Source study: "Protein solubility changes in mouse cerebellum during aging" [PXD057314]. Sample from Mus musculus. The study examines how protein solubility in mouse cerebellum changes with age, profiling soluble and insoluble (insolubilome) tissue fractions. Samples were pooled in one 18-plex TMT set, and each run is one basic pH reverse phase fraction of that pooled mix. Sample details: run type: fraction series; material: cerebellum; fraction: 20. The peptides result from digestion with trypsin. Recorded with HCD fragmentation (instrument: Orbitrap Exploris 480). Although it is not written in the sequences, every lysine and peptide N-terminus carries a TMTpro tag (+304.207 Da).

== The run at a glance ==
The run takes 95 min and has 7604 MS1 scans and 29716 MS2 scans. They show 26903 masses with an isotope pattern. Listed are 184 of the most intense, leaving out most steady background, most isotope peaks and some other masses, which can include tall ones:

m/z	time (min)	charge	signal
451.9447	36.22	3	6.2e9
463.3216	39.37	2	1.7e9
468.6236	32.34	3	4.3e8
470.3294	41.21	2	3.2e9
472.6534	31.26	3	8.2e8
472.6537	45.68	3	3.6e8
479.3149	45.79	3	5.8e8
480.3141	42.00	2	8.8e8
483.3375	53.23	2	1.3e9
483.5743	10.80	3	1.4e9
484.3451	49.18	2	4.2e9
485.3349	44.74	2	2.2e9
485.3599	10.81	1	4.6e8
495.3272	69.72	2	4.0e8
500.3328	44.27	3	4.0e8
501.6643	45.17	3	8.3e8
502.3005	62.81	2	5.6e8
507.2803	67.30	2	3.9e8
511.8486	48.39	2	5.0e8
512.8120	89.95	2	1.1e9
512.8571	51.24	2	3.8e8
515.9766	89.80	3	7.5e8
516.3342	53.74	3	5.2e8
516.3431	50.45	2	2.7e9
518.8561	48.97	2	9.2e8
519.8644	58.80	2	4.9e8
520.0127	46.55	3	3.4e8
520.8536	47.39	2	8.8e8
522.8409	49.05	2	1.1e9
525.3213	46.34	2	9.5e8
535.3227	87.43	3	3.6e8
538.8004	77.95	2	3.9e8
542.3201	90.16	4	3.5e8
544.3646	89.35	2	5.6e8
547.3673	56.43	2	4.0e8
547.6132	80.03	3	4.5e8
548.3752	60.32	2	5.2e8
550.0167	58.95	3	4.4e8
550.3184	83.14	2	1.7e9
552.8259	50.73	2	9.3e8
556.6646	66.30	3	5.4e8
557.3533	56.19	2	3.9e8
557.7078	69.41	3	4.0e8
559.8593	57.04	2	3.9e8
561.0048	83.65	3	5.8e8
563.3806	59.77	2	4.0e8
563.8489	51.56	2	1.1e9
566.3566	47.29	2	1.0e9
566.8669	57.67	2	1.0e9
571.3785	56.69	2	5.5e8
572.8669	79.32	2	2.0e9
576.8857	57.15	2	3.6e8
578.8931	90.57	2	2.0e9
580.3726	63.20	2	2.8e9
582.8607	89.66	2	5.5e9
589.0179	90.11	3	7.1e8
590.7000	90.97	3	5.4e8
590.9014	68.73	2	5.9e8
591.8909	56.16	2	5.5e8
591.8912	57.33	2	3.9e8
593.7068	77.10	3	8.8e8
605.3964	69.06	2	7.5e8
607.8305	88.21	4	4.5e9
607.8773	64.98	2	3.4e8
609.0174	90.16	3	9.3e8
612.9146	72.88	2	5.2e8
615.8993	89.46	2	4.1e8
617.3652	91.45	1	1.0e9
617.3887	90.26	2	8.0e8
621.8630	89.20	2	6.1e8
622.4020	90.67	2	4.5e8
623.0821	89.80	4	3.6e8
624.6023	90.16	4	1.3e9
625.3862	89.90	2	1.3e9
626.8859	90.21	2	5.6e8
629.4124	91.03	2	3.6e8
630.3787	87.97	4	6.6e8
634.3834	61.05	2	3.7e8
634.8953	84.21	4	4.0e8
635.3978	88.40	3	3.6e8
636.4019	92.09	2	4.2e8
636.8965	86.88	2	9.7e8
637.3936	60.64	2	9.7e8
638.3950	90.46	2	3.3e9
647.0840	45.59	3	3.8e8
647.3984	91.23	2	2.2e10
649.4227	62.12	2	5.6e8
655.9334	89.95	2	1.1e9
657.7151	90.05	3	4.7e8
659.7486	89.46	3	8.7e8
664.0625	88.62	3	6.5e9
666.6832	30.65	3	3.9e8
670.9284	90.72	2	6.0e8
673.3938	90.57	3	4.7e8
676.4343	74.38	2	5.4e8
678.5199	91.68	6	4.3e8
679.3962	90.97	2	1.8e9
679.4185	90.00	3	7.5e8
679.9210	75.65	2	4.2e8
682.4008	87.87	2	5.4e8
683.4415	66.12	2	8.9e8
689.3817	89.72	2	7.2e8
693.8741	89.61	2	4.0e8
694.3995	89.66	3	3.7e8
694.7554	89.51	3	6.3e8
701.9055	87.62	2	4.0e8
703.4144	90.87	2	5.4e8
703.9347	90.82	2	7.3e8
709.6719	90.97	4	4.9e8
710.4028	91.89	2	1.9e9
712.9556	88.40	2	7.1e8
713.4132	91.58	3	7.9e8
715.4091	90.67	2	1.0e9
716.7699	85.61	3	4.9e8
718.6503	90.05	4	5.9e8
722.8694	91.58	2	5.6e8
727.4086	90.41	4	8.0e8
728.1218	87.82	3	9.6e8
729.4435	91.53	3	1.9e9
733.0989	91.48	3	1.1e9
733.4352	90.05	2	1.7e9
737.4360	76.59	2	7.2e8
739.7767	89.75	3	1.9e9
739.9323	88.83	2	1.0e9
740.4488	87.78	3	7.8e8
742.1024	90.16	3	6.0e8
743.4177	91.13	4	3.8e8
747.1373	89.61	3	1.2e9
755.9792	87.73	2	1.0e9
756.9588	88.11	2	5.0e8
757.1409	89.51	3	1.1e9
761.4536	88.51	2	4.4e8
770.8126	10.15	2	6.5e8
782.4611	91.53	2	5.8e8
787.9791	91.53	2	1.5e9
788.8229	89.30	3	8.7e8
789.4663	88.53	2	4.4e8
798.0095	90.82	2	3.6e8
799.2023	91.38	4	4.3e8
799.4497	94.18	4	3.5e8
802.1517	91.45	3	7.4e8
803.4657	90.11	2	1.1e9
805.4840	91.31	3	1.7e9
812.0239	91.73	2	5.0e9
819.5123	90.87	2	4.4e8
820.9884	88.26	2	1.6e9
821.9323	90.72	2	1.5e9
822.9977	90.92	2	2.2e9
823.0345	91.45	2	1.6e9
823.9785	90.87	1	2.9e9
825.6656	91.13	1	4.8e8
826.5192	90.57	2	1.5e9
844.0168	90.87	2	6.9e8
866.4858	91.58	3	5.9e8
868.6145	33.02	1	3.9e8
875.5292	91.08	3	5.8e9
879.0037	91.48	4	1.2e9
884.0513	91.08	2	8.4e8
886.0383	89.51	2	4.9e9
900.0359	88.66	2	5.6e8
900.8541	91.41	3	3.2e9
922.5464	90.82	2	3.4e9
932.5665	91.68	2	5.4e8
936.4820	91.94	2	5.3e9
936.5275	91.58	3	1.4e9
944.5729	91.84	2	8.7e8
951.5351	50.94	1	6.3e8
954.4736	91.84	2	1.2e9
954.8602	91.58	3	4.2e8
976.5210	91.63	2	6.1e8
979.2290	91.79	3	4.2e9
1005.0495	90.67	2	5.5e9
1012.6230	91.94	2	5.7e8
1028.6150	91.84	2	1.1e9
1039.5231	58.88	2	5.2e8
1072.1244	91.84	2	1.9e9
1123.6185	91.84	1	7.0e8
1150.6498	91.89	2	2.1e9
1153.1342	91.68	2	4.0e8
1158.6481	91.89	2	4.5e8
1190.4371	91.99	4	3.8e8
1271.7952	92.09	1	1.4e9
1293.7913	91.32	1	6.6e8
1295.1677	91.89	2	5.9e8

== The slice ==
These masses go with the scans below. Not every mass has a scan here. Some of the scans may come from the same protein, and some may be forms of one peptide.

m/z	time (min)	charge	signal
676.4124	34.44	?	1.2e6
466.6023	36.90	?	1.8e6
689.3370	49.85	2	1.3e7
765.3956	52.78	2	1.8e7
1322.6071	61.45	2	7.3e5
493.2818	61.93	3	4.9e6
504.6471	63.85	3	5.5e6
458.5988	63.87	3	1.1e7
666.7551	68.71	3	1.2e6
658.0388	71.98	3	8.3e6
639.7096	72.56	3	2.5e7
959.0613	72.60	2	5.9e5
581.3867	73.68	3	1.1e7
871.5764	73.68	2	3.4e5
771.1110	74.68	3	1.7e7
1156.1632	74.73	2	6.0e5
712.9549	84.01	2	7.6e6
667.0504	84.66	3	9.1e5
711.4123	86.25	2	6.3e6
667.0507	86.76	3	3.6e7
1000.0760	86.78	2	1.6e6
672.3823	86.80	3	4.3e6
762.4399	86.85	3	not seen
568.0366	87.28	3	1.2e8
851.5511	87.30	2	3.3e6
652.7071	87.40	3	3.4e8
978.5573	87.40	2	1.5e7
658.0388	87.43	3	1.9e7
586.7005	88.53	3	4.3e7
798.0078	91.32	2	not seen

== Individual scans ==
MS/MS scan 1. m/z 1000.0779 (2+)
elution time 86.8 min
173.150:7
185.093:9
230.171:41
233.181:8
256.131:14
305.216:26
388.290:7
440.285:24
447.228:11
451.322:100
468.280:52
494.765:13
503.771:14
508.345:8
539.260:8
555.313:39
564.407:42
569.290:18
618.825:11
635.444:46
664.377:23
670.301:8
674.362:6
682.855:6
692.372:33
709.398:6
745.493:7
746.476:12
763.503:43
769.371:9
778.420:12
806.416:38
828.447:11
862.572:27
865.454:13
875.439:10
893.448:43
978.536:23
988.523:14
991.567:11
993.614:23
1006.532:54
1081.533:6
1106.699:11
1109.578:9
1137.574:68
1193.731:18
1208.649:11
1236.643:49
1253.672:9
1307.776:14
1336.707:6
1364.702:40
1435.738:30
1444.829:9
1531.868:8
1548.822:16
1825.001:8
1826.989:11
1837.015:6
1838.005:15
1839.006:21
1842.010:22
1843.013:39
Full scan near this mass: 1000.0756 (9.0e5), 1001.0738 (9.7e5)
Candidates:
1. YSHNSLMVQAIK - 0.99
Peak annotations: cleaved tag (305.216) | a1 (440.285) | y1 (451.322) | b1 (468.280) | b6-H2O^2+ (494.765) | b6^2+ (503.771) | b2 (555.313) | y2 (564.407) | b7^2+ (569.290) | b8^2+ (618.825) | y3 (635.444) | a3 (664.377) | b3-H2O (674.362) | b9^2+ (682.855) | b3 (692.372) | y4-H2O (745.493) | y4-NH3 (746.476) | y4 (763.503) | a4 (778.420) | b4 (806.416) | y5 (862.572) | a5 (865.454) | b5-H2O (875.439) | b5 (893.448) | a6 (978.536) | b6-H2O (988.523) | parent-NH3^2+ (991.567) | y6 (993.614) | b6 (1006.532) | y7 (1106.699) | a7 (1109.578) | b7 (1137.574) | y8 (1193.731) | a8 (1208.649) | b8 (1236.643) | y9 (1307.776) | a9 (1336.707) | b9 (1364.702) | b10 (1435.738) | y10 (1444.829) | y11 (1531.868) | b11 (1548.822)

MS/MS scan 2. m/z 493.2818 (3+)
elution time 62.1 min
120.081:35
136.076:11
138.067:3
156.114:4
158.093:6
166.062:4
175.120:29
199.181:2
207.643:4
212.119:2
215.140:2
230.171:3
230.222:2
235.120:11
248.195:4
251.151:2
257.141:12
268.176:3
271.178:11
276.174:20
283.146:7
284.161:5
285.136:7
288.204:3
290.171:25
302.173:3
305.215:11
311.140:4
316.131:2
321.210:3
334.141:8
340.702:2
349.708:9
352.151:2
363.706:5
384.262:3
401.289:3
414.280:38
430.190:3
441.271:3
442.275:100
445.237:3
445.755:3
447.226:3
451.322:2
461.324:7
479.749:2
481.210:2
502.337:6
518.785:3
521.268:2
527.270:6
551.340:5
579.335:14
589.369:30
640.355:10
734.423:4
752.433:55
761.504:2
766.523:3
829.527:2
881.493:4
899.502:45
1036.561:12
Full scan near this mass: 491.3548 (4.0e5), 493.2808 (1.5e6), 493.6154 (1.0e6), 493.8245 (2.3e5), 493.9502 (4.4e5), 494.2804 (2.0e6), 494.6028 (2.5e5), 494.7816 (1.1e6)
Candidates:
1. HHFYSTILR - 0.99
Peak annotations: imm F (120.081) | imm Y (136.076) | y1-NH3 (158.093) | y1 (175.120) | int(TI) (215.140) | int(HF-CO) (257.141) | y2-NH3 (271.178) | int(FY-CO) (283.146) | int(STI-H2O) (284.161) | int(HF) (285.136) | y2 (288.204) | b2^2+ (290.171) | int(STI) (302.173) | cleaved tag (305.215) | int(FY) (311.140) | int(YST-H2O) (334.141) | int(YST) (352.151) | b3^2+ (363.706) | y3-NH3 (384.262) | y3 (401.289) | a1 (414.280) | b1 (442.275) | b4^2+ (445.237) | b5-H2O^2+ (479.749) | y4 (502.337) | y8^2+ (518.785) | a2 (551.340) | b2 (579.335) | y5 (589.369) | y6-H2O (734.423) | y6 (752.433) | y7-H2O (881.493) | y7 (899.502) | y8 (1036.561)

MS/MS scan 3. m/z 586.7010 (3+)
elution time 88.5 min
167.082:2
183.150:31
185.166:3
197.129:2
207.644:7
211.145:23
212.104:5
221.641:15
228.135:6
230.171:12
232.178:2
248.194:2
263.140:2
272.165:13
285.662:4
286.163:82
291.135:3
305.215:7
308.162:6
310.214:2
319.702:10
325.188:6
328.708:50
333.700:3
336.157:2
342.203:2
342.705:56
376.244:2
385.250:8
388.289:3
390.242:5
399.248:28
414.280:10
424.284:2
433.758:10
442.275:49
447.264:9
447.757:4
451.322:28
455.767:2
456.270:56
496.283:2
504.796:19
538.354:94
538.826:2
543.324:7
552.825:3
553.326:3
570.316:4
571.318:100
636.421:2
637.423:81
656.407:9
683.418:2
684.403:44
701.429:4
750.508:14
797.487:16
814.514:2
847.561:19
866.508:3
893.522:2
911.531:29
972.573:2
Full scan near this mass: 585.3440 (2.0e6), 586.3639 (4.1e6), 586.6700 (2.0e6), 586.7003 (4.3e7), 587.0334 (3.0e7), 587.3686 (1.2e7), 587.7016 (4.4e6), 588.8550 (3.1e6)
Candidates:
1. HEILNPLVSK - 0.99
Peak annotations: int(PL-CO) (183.150) | int(PL) (211.145) | int(NP) (212.104) | b1^2+ (221.641) | int(LN) (228.135) | b2^2+ (286.163) | cleaved tag (305.215) | int(PLV) (310.214) | int(LNP) (325.188) | b3-H2O^2+ (333.700) | b3^2+ (342.705) | b4-H2O^2+ (390.242) | b4^2+ (399.248) | a1 (414.280) | y5^2+ (424.284) | b1 (442.275) | b5-H2O^2+ (447.264) | b5-NH3^2+ (447.757) | y1 (451.322) | b5^2+ (456.270) | b6-NH3^2+ (496.283) | b6^2+ (504.796) | y2 (538.354) | a2 (543.324) | b7-NH3^2+ (552.825) | b7-NH3^2+ iso1 (553.326) | b2 (571.318) | y3 (637.423) | a3 (656.407) | b3 (684.403) | y4 (750.508) | b4 (797.487) | y5 (847.561) | b5-H2O (893.522) | b5 (911.531)

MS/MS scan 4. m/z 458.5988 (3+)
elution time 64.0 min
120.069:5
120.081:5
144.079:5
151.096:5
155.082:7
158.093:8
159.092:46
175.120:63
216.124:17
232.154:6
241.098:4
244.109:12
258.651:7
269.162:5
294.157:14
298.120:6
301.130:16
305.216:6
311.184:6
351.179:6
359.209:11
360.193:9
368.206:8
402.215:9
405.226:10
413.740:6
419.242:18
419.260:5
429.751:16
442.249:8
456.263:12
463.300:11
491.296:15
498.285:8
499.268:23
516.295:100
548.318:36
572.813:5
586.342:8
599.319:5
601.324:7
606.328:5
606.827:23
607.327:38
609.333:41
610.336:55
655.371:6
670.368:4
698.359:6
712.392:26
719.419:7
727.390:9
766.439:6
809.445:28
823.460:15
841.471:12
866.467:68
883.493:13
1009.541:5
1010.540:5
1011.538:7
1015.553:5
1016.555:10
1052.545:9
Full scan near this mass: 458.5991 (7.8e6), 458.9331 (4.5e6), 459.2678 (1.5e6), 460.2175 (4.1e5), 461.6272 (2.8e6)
Candidates:
1. WGPGRPPFR - 0.99
Peak annotations: imm F (120.081) | int(GP) (155.082) | y1-NH3 (158.093) | imm W (159.092) | y1 (175.120) | y4^2+ (258.651) | cleaved tag (305.216) | int(PGR) (311.184) | int(GPGR) (368.206) | y3-NH3 (402.215) | y7-NH3^2+ (405.226) | y7^2+ (413.740) | y3 (419.242) | b5^2+ (429.751) | y8^2+ (442.249) | a1 (463.300) | b1 (491.296) | y4-H2O (498.285) | y4-NH3 (499.268) | y4 (516.295) | b2 (548.318) | y5-NH3 (655.371) | y6-NH3 (712.392) | y7-NH3 (809.445) | b5-NH3 (841.471) | y8-NH3 (866.467) | y8 (883.493)

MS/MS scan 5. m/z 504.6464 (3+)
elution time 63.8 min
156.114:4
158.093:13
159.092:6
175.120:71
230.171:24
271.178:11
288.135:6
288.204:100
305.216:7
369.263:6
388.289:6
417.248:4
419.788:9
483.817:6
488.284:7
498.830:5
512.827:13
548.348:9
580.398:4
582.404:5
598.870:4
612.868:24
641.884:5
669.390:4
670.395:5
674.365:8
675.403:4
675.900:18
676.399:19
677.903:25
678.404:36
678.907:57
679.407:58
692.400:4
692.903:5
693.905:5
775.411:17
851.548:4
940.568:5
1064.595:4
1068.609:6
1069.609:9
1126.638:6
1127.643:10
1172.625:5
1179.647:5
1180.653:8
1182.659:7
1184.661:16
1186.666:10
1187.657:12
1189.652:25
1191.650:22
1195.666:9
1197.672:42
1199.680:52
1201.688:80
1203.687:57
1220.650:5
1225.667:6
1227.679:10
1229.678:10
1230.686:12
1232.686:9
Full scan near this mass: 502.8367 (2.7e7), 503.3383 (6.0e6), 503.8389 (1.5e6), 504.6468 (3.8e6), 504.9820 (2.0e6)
Candidates:
1. KTWAEIR - 0.99
Peak annotations: y1-NH3 (158.093) | imm W (159.092) | y1 (175.120) | y2-NH3 (271.178) | y2 (288.204) | cleaved tag (305.216) | b1^2+ (369.263) | y3 (417.248) | b2^2+ (419.788) | y4 (488.284) | b3^2+ (512.827) | b4^2+ (548.348) | b5^2+ (612.868) | y5 (674.365) | y6 (775.411)

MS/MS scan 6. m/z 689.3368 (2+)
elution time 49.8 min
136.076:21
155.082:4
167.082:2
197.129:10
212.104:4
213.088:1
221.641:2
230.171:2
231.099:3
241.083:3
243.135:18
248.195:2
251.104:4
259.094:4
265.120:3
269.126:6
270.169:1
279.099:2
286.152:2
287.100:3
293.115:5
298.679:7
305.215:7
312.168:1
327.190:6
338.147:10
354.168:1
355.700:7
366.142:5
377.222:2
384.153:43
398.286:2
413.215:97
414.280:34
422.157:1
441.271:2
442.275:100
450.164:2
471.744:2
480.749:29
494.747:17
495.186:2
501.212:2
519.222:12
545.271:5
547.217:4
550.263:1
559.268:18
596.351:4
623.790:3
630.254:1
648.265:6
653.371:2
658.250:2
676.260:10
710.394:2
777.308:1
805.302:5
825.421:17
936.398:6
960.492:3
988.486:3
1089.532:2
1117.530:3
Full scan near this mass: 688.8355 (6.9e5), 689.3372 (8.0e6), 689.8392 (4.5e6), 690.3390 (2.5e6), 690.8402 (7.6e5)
Candidates:
1. HPGGGDYEEL - 0.99
Peak annotations: imm Y (136.076) | int(PG) (155.082) | int(PGG) (212.104) | int(EE-CO) (231.099) | int(EE-H2O) (241.083) | y2-H2O (243.135) | int(DY-CO) (251.104) | int(EE) (259.094) | int(YE-CO) (265.120) | int(PGGG) (269.126) | int(DY) (279.099) | int(GGGD) (287.100) | int(YE) (293.115) | cleaved tag (305.215) | b5^2+ (355.700) | int(PGGGD) (384.153) | b6^2+ (413.215) | a1 (414.280) | int(YEE) (422.157) | b1 (442.275) | b7^2+ (494.747) | int(PGGGDY) (547.217) | b8-H2O^2+ (550.263) | b8^2+ (559.268) | b3 (596.351) | b9^2+ (623.790) | b4 (653.371) | b5 (710.394) | b6 (825.421) | y9 (936.398) | a7 (960.492) | b7 (988.486) | a8 (1089.532) | b8 (1117.530)

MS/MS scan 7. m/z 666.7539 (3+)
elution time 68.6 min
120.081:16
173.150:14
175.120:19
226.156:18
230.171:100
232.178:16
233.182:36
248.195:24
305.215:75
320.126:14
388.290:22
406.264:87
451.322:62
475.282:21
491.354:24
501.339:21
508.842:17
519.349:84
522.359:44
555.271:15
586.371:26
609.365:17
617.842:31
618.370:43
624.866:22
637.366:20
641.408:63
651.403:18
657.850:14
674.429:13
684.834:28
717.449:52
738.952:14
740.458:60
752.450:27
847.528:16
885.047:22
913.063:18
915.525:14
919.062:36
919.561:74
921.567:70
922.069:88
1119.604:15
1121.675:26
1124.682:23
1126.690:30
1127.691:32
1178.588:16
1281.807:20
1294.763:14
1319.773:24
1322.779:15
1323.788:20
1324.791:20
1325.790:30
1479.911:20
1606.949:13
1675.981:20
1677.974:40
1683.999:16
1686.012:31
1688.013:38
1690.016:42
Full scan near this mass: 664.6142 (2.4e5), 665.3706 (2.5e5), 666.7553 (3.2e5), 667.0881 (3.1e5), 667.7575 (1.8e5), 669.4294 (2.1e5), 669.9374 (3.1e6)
Candidates:
1. TLPTPKTEAK - 0.99
Peak annotations: cleaved tag (305.215) | b1 (406.264) | y1 (451.322) | a2 (491.354) | b2-H2O (501.339) | b2 (519.349) | y2 (522.359) | y6^2+ (641.408) | y3 (651.403) | b7^2+ (674.429) | b4 (717.449) | b8^2+ (738.952) | y8^2+ (740.458) | y4 (752.450) | y6 (1281.807) | y8 (1479.911)

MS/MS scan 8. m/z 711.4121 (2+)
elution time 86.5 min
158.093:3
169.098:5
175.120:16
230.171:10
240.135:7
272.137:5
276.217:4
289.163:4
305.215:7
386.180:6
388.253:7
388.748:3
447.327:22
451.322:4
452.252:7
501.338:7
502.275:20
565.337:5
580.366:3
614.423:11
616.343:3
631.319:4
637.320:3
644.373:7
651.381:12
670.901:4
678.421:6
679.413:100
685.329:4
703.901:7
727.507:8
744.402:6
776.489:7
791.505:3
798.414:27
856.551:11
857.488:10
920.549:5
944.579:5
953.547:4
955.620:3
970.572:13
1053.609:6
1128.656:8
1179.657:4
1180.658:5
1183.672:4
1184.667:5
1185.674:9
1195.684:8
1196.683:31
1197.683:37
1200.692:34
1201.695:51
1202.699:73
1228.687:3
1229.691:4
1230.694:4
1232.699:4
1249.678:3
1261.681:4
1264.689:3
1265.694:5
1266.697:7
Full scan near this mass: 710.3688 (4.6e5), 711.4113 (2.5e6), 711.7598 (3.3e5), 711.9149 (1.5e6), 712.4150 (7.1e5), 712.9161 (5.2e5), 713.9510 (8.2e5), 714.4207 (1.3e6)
Candidates:
1. M[+15.9949]ILLEVNNR - 0.99
Peak annotations: y1-NH3 (158.093) | y1 (175.120) | y2-NH3 (272.137) | y2 (289.163) | cleaved tag (305.215) | y3-NH3 (386.180) | b1 (452.252) | b2-CH4SO (501.338) | y4 (502.275) | b2 (565.337) | b3-CH4SO (614.423) | y5 (631.319) | b3 (678.421) | parent-CH4SO^2+ (679.413) | b4-CH4SO (727.507) | y6 (744.402) | b4 (791.505) | b5-CH4SO (856.551) | y7 (857.488) | b5 (920.549) | y8-NH3 (953.547) | b6-CH4SO (955.620) | y8 (970.572) | b8-H2O (1229.691) | b8-H2O iso1 (1230.694)

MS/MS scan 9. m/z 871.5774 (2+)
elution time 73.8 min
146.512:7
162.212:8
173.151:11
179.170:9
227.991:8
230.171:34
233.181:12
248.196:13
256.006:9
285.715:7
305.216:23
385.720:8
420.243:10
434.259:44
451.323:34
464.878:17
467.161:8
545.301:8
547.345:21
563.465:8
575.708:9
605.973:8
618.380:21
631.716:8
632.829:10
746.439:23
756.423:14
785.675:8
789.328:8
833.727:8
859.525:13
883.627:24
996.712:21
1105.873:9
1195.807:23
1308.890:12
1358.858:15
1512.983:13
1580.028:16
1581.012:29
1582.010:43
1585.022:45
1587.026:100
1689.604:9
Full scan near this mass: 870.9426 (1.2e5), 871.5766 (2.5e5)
Candidates:
1. EIAQLKK - 0.90
Peak annotations: cleaved tag (305.216) | b1 (434.259) | y1 (451.323) | b2 (547.345) | b3 (618.380) | b4 (746.439) | b5 (859.525) | y2 (883.627) | y3 (996.712) | y5 (1195.807) | y6 (1308.890)

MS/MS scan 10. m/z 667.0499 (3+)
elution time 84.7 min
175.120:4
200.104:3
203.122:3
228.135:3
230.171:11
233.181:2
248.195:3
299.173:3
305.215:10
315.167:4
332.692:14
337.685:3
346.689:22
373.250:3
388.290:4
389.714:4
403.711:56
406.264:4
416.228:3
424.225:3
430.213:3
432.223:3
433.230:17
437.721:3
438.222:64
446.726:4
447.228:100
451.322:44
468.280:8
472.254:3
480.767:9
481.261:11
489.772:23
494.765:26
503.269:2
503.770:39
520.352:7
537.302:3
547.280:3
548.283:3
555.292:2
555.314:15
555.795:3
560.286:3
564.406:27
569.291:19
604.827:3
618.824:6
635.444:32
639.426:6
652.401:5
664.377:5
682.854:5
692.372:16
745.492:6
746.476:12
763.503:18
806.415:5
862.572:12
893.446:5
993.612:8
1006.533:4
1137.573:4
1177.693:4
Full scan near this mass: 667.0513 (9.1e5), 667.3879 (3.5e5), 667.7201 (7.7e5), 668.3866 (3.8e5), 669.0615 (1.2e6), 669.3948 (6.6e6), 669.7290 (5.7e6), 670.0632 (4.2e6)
The same neutral mass as scan 1, at another charge, but 2 min earlier. Shared peaks include that scan's b8^2+, b9^2+, y1, y2, y3, y4, y5 and y6.
Candidates:
1. YSHNSLMVQAIK - 0.99
Peak annotations: int(QA) (200.104) | int(VQ) (228.135) | int(VQA) (299.173) | cleaved tag (305.215) | int(NSL) (315.167) | b3-H2O^2+ (337.685) | b3^2+ (346.689) | b4^2+ (403.711) | int(MVQA) (430.213) | b5-H2O^2+ (438.222) | b5^2+ (447.228) | y1 (451.322) | b1 (468.280) | b6-H2O^2+ (494.765) | b6^2+ (503.770) | b2-H2O (537.302) | b2 (555.314) | b7-H2O^2+ (560.286) | y2 (564.406) | b7^2+ (569.291) | b8^2+ (618.824) | y3 (635.444) | a3 (664.377) | b9^2+ (682.854) | b3 (692.372) | y4-H2O (745.492) | y4-NH3 (746.476) | y4 (763.503) | b4 (806.415) | y5 (862.572) | b5 (893.446) | y6 (993.612) | b6 (1006.533) | b7 (1137.573)

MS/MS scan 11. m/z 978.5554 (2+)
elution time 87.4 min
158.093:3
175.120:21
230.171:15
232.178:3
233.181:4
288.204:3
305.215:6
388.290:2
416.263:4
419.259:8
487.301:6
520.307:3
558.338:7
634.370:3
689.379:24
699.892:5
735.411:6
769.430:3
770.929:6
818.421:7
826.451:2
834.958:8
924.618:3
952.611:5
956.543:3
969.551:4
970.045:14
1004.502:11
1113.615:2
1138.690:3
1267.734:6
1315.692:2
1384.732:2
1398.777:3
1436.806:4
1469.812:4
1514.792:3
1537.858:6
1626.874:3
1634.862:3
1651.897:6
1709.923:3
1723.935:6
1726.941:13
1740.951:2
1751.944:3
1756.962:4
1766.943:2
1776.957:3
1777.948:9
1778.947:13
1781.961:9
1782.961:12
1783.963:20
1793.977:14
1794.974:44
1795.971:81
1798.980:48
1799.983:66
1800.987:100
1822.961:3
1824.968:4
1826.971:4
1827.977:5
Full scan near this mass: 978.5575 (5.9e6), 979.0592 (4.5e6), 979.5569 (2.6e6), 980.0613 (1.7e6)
Candidates:
1. NTKWEMAAQLR - 0.99
Peak annotations: y1-NH3 (158.093) | y1 (175.120) | y2 (288.204) | cleaved tag (305.215) | y3 (416.263) | b1 (419.259) | y4 (487.301) | b2 (520.307) | y5 (558.338) | b5^2+ (634.370) | y6 (689.379) | b6^2+ (699.892) | b7^2+ (735.411) | y10^2+ (769.430) | b8^2+ (770.929) | y7 (818.421) | b9-NH3^2+ (826.451) | b9^2+ (834.958) | a3 (924.618) | b3 (952.611) | parent-H2O^2+ (969.551) | parent-NH3^2+ (970.045) | y8 (1004.502) | b4 (1138.690) | b5 (1267.734) | b6 (1398.777) | y9 (1436.806) | b7 (1469.812) | y10 (1537.858) | b9-NH3 (1651.897)

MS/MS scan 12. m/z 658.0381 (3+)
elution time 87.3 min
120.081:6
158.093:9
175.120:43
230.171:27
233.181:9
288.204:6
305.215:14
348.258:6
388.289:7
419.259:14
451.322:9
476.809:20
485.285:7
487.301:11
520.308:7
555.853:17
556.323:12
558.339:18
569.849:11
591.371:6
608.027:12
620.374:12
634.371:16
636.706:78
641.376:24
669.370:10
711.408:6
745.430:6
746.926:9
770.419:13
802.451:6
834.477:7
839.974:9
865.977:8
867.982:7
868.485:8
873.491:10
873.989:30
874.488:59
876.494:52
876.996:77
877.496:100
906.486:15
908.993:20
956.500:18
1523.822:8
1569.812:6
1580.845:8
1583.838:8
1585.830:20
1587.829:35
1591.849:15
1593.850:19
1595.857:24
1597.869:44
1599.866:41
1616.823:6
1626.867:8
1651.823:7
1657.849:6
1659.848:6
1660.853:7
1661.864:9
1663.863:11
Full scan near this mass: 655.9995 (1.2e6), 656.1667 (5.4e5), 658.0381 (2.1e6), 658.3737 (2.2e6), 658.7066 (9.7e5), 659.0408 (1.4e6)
Relative to scan 11, the neutral mass is about 16.00 Da heavier. Shared peaks include that scan's b1, b2, b5^2+, y1, y2, y4 and y5.
Candidates:
1. NTKWEM[+15.9949]AAQLR - 0.90
Peak annotations: y1-NH3 (158.093) | y1 (175.120) | y2 (288.204) | cleaved tag (305.215) | b1 (419.259) | b3^2+ (476.809) | y4 (487.301) | b2 (520.308) | y5 (558.339) | b4^2+ (569.849) | b5^2+ (634.371) | parent-CH4SO^3+ (636.706) | y6-CH4SO (641.376) | b8-NH3^2+ (770.419) | y8-CH4SO (956.500)

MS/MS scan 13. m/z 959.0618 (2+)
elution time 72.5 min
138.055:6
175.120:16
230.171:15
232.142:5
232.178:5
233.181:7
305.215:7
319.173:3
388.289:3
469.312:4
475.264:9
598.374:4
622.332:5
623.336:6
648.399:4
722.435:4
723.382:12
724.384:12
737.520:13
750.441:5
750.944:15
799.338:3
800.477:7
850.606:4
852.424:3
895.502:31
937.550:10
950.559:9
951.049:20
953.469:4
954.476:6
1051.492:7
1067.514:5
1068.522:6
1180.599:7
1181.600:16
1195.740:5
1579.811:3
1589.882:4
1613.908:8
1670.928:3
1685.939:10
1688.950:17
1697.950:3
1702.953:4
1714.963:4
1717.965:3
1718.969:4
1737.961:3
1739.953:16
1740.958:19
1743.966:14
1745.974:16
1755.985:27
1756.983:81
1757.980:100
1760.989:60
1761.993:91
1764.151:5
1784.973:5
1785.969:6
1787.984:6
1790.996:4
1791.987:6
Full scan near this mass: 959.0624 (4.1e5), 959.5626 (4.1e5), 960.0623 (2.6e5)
Candidates:
1. KLNTETFGVSGR - 0.90
Peak annotations: y1 (175.120) | y2 (232.142) | cleaved tag (305.215) | y3 (319.173) | y5 (475.264) | y6 (622.332) | b6^2+ (648.399) | y7 (723.382) | b1 (737.520) | b8^2+ (750.441) | b2 (850.606) | y8 (852.424) | y9 (953.469) | y10 (1067.514) | y10 iso1 (1068.522) | y11 (1180.599)

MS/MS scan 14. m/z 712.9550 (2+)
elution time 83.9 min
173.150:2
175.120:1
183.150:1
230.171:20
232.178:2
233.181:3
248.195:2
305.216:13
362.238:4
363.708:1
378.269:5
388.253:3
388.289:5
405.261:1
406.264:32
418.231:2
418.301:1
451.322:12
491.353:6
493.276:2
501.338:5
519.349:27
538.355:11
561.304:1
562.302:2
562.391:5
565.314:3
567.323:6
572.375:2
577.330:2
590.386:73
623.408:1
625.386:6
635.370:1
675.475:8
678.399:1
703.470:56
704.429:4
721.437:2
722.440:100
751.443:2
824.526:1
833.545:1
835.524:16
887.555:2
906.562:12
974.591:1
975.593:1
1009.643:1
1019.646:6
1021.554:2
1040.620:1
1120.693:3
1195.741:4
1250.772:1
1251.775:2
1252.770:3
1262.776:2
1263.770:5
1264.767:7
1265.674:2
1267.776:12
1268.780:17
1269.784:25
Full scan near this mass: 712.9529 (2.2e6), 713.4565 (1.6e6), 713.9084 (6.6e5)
Candidates:
1. TIALPSSK - 0.99
Peak annotations: cleaved tag (305.216) | a1 (378.269) | b1 (406.264) | y1 (451.322) | a2 (491.353) | b2-H2O (501.338) | b2 (519.349) | y2 (538.355) | a3 (562.391) | b3-H2O (572.375) | b3 (590.386) | y3 (625.386) | a4 (675.475) | b4 (703.470) | y4-H2O (704.429) | y4 (722.440) | y5 (835.524) | b6 (887.555) | y6 (906.562) | b7 (974.591) | b7 iso1 (975.593) | y7 (1019.646)

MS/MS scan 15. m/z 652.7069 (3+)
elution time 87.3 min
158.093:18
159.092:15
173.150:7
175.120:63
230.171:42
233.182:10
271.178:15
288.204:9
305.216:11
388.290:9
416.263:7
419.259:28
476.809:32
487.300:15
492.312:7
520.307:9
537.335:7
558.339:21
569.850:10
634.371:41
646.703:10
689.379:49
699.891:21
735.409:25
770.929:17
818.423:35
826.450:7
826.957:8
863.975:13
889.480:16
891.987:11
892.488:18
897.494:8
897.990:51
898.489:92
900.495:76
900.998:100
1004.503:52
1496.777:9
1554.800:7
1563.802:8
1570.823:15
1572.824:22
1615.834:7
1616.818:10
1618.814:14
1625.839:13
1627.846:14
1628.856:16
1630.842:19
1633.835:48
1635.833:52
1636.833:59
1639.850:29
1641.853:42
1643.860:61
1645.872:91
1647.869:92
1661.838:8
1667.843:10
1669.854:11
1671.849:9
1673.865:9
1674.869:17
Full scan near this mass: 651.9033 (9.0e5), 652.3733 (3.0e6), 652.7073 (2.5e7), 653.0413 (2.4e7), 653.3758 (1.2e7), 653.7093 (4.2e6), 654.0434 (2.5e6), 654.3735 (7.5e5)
The same neutral mass as scan 11, at another charge and at about the same time. Shared peaks include that scan's y1, y2, y3, y4, y5, y6, y7 and y8.
Candidates:
1. NTKWEMAAQLR - 0.99
Peak annotations: y1-NH3 (158.093) | imm W (159.092) | y1 (175.120) | y2-NH3 (271.178) | y2 (288.204) | cleaved tag (305.216) | y3 (416.263) | b1 (419.259) | b3^2+ (476.809) | y4 (487.300) | a2 (492.312) | b2 (520.307) | y5 (558.339) | b4^2+ (569.850) | b5^2+ (634.371) | parent-H2O^3+ (646.703) | y6 (689.379) | b6^2+ (699.891) | b7^2+ (735.409) | b8^2+ (770.929) | y7 (818.423) | b9-NH3^2+ (826.450) | b9-NH3^2+ iso1 (826.957) | y8 (1004.503)

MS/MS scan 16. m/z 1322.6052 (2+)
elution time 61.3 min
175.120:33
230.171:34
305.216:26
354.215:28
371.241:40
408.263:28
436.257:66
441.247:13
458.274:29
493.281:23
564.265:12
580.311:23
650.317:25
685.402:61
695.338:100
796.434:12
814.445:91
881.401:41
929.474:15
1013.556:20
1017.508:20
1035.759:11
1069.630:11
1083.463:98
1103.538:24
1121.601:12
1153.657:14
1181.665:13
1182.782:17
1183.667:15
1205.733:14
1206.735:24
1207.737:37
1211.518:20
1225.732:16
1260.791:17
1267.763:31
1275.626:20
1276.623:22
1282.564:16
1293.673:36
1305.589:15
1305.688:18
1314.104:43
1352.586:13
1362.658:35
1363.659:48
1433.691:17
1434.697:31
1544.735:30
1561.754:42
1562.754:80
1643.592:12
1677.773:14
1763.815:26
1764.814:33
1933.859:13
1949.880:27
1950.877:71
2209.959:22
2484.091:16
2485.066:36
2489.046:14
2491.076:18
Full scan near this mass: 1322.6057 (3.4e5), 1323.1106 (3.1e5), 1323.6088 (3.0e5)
Candidates:
1. MGSDGESDQASATSSDEVQSPVR - 0.99
Peak annotations: y1 (175.120) | cleaved tag (305.216) | y3-NH3 (354.215) | y3 (371.241) | a1 (408.263) | b1 (436.257) | y4-NH3 (441.247) | y4 (458.274) | b2 (493.281) | b3 (580.311) | y6 (685.402) | b4 (695.338) | y7-H2O (796.434) | y7 (814.445) | b6 (881.401) | y8 (929.474) | b8 (1083.463) | y10 (1103.538) | b9 (1211.518) | y12 (1275.626) | y12 iso1 (1276.623) | b10 (1282.564) | parent-NH3^2+ (1314.104) | y13 (1362.658) | y13 iso1 (1363.659) | y14 (1433.691) | y15-NH3 (1544.735) | y15 (1561.754) | y17 (1763.815) | y17 iso1 (1764.814) | y19 (1949.880)

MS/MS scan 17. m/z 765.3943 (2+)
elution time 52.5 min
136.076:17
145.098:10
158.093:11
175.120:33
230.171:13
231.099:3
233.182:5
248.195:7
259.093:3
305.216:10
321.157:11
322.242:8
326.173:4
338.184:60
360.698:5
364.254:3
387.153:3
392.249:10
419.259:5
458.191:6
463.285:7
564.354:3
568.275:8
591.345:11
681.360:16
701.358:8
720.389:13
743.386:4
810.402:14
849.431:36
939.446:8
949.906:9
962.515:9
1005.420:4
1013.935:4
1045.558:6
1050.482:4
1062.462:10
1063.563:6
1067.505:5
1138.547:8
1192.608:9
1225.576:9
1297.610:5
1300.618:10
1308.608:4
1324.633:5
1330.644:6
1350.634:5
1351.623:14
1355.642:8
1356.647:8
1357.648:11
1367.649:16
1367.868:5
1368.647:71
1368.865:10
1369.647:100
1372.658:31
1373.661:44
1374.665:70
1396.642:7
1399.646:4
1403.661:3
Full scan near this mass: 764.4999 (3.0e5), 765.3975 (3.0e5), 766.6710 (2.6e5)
Candidates:
1. SAQEEITEYR - 0.99
Peak annotations: imm Y (136.076) | y1-NH3 (158.093) | y1 (175.120) | cleaved tag (305.216) | y2-NH3 (321.157) | y2 (338.184) | a1 (364.254) | int(QEE) (387.153) | b1 (392.249) | int(AQEE) (458.191) | b2 (463.285) | y4 (568.275) | b3 (591.345) | y5 (681.360) | b4 (720.389) | y6 (810.402) | b5 (849.431) | y7 (939.446) | b6 (962.515) | b7-H2O (1045.558) | y8-NH3 (1050.482) | b7 (1063.563) | y8 (1067.505) | y9 (1138.547) | b8 (1192.608)

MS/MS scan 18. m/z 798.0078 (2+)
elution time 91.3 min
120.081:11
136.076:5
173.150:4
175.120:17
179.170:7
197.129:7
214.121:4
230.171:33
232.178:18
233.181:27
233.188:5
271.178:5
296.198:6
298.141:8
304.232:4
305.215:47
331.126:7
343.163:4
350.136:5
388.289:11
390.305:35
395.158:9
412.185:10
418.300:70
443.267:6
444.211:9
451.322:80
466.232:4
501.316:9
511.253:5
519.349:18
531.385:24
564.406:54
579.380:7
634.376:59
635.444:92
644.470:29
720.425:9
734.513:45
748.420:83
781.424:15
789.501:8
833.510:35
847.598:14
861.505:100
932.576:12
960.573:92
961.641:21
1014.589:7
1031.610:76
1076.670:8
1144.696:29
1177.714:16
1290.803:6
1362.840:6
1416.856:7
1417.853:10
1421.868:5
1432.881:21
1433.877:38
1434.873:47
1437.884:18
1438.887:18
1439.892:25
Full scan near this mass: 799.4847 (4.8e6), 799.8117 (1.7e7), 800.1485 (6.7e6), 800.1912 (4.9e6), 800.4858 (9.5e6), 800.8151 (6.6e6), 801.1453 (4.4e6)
Candidates:
1. LTDNLVALK - 0.99
Peak annotations: cleaved tag (305.215) | int(TDN) (331.126) | int(DNL) (343.163) | a1 (390.305) | b1 (418.300) | int(TDNL) (444.211) | y1 (451.322) | b2 (519.349) | y2 (564.406) | b3 (634.376) | y3 (635.444) | a4 (720.425) | y4 (734.513) | b4 (748.420) | parent-NH3^2+ (789.501) | a5 (833.510) | y5 (847.598) | b5 (861.505) | a6 (932.576) | b6 (960.573) | y6 (961.641) | b7-NH3 (1014.589) | b7 (1031.610) | y7 (1076.670) | b8 (1144.696) | y8 (1177.714)

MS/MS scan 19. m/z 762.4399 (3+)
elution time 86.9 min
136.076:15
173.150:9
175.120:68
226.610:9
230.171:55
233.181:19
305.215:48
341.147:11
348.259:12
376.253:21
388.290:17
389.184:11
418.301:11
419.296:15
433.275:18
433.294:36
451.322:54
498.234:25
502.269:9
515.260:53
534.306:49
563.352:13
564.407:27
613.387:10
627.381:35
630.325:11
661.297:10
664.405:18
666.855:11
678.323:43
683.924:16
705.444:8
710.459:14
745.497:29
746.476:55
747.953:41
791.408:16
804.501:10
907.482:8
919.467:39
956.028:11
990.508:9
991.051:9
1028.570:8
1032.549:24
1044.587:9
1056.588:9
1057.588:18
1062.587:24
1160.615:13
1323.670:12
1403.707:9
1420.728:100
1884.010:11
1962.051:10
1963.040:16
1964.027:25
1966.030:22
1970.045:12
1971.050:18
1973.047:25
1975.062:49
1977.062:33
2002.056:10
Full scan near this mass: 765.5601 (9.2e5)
Candidates:
1. AGKPYQLQIYPNER - 0.99
Peak annotations: imm Y (136.076) | y1 (175.120) | cleaved tag (305.215) | int(PNE) (341.147) | a1 (348.259) | b1 (376.253) | int(PYQ) (389.184) | b2 (433.275) | b3^2+ (433.294) | y4-NH3 (498.234) | int(PYQL) (502.269) | y4 (515.260) | b5^2+ (563.352) | b6^2+ (627.381) | int(PYQLQ) (630.325) | y5-NH3 (661.297) | y5 (678.323) | b7^2+ (683.924) | b8^2+ (747.953) | y6 (791.408) | b9^2+ (804.501) | y7 (919.467) | y8 (1032.549) | y9 (1160.615) | y10 (1323.670) | y11-NH3 (1403.707) | y11 (1420.728)

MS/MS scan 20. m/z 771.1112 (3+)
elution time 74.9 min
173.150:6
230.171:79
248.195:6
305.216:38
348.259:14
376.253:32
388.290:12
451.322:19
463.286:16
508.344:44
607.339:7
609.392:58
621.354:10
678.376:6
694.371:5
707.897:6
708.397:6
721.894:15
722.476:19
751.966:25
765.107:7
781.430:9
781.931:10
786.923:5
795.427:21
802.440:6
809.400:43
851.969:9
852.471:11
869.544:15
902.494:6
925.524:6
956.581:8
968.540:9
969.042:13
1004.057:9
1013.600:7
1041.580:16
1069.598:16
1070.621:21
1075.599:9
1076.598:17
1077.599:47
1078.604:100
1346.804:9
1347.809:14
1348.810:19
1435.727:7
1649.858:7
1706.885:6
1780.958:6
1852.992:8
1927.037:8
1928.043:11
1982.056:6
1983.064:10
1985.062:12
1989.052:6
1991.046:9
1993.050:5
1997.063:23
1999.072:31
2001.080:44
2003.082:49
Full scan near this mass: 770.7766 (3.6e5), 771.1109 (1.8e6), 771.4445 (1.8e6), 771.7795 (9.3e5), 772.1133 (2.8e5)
Candidates:
1. ASGSSDKGGSFLTGK - 0.99
Peak annotations: cleaved tag (305.216) | a1 (348.259) | b1 (376.253) | y1 (451.322) | b2 (463.286) | y2 (508.344) | b4 (607.339) | y3 (609.392) | b7^2+ (621.354) | b9^2+ (678.376) | b5 (694.371) | b10^2+ (721.894) | y4 (722.476) | y9^2+ (751.966) | parent-H2O^3+ (765.107) | b11^2+ (795.427) | b6 (809.400) | b12^2+ (851.969) | b12^2+ iso1 (852.471) | y5 (869.544) | b13^2+ (902.494) | y6 (956.581) | y14^2+ (968.540) | y14^2+ iso1 (969.042) | y7 (1013.600) | y8 (1070.621)

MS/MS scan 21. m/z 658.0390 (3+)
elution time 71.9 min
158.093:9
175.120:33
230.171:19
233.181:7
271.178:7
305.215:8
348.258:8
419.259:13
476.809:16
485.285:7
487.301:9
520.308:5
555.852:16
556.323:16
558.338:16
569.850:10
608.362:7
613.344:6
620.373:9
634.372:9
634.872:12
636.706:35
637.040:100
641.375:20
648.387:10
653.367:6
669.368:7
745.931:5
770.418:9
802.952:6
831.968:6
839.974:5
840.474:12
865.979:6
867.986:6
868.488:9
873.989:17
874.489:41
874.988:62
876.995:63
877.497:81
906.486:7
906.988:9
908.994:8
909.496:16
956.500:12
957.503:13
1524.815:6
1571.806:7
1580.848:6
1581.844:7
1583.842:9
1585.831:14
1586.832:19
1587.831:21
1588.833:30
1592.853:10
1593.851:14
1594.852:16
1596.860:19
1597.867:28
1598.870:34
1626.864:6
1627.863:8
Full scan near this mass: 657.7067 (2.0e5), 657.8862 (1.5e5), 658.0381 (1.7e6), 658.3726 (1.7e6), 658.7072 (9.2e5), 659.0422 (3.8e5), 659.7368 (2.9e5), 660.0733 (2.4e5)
The same precursor as scan 12, but 15 min earlier. Shared peaks include scan 12's b1, b2, b3^2+, b4^2+, b5^2+, y1, y4 and y5.
Candidates:
1. NTKWEM[+15.9949]AAQLR - 0.90
Peak annotations: y1-NH3 (158.093) | y1 (175.120) | y2-NH3 (271.178) | cleaved tag (305.215) | b1 (419.259) | b3^2+ (476.809) | y4 (487.301) | b2 (520.308) | y5 (558.338) | b4^2+ (569.850) | b5^2+ (634.372) | b5^2+ iso1 (634.872) | parent-CH4SO^3+ (636.706) | y6-CH4SO (641.375) | b8-NH3^2+ (770.418) | y8-CH4SO (956.500) | y8-CH4SO iso1 (957.503)

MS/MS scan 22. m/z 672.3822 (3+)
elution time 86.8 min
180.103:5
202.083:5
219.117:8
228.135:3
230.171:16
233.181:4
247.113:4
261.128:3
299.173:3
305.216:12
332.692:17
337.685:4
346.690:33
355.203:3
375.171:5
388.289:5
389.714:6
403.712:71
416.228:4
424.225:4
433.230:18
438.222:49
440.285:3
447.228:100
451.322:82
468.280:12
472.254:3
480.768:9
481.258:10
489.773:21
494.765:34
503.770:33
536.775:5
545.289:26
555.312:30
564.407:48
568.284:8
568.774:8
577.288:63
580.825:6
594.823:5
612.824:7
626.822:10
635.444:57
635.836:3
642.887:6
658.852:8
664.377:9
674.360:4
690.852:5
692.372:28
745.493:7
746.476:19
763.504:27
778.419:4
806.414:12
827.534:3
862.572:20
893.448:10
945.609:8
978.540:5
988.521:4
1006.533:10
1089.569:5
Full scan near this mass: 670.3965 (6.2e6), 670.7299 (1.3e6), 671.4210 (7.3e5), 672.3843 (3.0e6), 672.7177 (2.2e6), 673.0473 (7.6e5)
Compared with scan 1, this peptide measures about 15.98 Da heavier. The peaks in common include scan 1's b5, b6, b6^2+, y1, y2, y3, y4 and y5. Moved by the same mass, divided by the ion's charge: scan 1's b7^2+ to 577.288, b8^2+ to 626.822, b9^2+ to 690.852.
Candidates:
1. YSHNSLM[+15.9949]VQAIK - 0.99
Peak annotations: int(NS) (202.083) | int(M[+15.9949]V-CO) (219.117) | int(VQ) (228.135) | int(M[+15.9949]V) (247.113) | int(LM[+15.9949]) (261.128) | int(VQA) (299.173) | cleaved tag (305.216) | b3-H2O^2+ (337.685) | b3^2+ (346.690) | int(M[+15.9949]VQ) (375.171) | b4^2+ (403.712) | b5-H2O^2+ (438.222) | a1 (440.285) | b5^2+ (447.228) | y1 (451.322) | b1 (468.280) | b6-H2O^2+ (494.765) | b6^2+ (503.770) | b2 (555.312) | y2 (564.407) | b7-H2O^2+ (568.284) | b7-NH3^2+ (568.774) | b7^2+ (577.288) | b8^2+ (626.822) | y3 (635.444) | a3 (664.377) | b3-H2O (674.360) | b9^2+ (690.852) | b3 (692.372) | y4-H2O (745.493) | y4-NH3 (746.476) | y4 (763.504) | a4 (778.419) | b4 (806.414) | y5 (862.572) | b5 (893.448) | y6-CH4SO (945.609) | a6 (978.540) | b6-H2O (988.521) | b6 (1006.533) | b7-CH4SO (1089.569)

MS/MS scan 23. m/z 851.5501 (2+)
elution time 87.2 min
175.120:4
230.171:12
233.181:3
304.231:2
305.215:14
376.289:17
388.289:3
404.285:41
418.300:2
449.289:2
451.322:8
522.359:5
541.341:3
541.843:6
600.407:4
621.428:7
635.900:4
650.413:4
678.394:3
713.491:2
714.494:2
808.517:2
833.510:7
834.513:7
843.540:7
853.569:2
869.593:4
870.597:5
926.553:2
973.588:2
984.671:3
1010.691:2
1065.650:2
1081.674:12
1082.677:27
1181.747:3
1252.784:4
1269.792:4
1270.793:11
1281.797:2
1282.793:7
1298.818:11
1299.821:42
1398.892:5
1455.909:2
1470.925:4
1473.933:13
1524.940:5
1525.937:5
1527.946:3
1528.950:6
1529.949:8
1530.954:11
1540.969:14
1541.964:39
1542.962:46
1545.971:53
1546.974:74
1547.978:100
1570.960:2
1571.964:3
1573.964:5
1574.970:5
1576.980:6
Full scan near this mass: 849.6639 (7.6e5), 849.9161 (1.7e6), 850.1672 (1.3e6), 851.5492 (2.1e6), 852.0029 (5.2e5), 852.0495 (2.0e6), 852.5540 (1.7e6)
Candidates:
1. VPVIRPDVAK - 0.99
Peak annotations: cleaved tag (305.215) | a1 (376.289) | b1 (404.285) | y1 (451.322) | y2 (522.359) | b7^2+ (541.341) | b3 (600.407) | y3 (621.428) | b4 (713.491) | y5 (833.510) | y5 iso1 (834.513) | b5 (869.593) | b7 (1081.674) | y9-NH3 (1281.797) | y9 (1298.818)

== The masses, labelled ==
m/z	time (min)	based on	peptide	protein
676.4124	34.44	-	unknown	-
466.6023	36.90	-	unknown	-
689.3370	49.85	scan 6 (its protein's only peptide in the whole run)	HPGGGDYEEL	Rabl6 (rests on one peptide)
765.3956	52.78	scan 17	SAQEEITEYR	Nefh
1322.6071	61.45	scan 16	MGSDGESDQASATSSDEVQSPVR	Cdk16
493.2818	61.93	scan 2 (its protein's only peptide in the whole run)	HHFYSTILR	Dpp10 (rests on one peptide)
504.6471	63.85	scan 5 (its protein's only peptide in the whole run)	KTWAEIR	Map7d1 (rests on one peptide)
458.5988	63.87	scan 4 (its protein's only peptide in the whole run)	WGPGRPPFR	Stxbp5l (rests on one peptide)
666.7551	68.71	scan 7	TLPTPKTEAK	Nefh
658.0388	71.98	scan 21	NTKWEM[+15.9949]AAQLR	Nefh
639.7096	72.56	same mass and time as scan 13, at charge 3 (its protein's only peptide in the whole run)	KLNTETFGVSGR	Lsm14b (rests on one peptide)
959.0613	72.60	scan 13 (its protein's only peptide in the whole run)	KLNTETFGVSGR	Lsm14b (rests on one peptide)
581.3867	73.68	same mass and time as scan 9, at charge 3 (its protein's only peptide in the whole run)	EIAQLKK	Kif21a (or a close relative) (rests on one peptide)
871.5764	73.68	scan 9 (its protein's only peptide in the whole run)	EIAQLKK	Kif21a (or a close relative) (rests on one peptide)
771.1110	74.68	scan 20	ASGSSDKGGSFLTGK	Wdr7
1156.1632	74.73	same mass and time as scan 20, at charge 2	ASGSSDKGGSFLTGK	Wdr7
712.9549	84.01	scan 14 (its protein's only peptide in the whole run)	TIALPSSK	Washc2 (rests on one peptide)
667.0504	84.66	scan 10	YSHNSLMVQAIK	Wdr7
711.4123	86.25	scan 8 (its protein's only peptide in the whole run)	M[+15.9949]ILLEVNNR	Arpc2 (rests on one peptide)
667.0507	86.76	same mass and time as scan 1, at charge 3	YSHNSLMVQAIK	Wdr7
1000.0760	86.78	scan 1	YSHNSLMVQAIK	Wdr7
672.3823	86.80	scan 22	YSHNSLM[+15.9949]VQAIK	Wdr7
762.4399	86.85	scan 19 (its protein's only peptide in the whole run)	AGKPYQLQIYPNER	Dpp9 (rests on one peptide)
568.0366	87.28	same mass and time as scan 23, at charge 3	VPVIRPDVAK	Pcca
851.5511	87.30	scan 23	VPVIRPDVAK	Pcca
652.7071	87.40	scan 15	NTKWEMAAQLR	Nefh
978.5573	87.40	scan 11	NTKWEMAAQLR	Nefh
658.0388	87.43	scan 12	NTKWEM[+15.9949]AAQLR	Nefh
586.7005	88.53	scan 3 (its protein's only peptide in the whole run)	HEILNPLVSK	Ppp4r4 (rests on one peptide)
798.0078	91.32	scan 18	LTDNLVALK	Cdk16

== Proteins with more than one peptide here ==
- Scans 1, 10, 20 and 22: 2 peptides of WD repeat-containing protein 7 (Wdr7, Q920I9). These scans cover residues 669-680 and 723-737 of its 1489 residues.
- Scans 7, 11, 12, 15, 17 and 21: 3 peptides of Neurofilament heavy polypeptide (Nefh, P19246). These scans cover residues 311-320, 371-381 and 908-917 of its 1090 residues.
- Scans 16 and 18: 2 peptides of Cyclin-dependent kinase 16 (Cdk16, Q04735). These scans cover residues 76-98 and 186-194 of its 496 residues.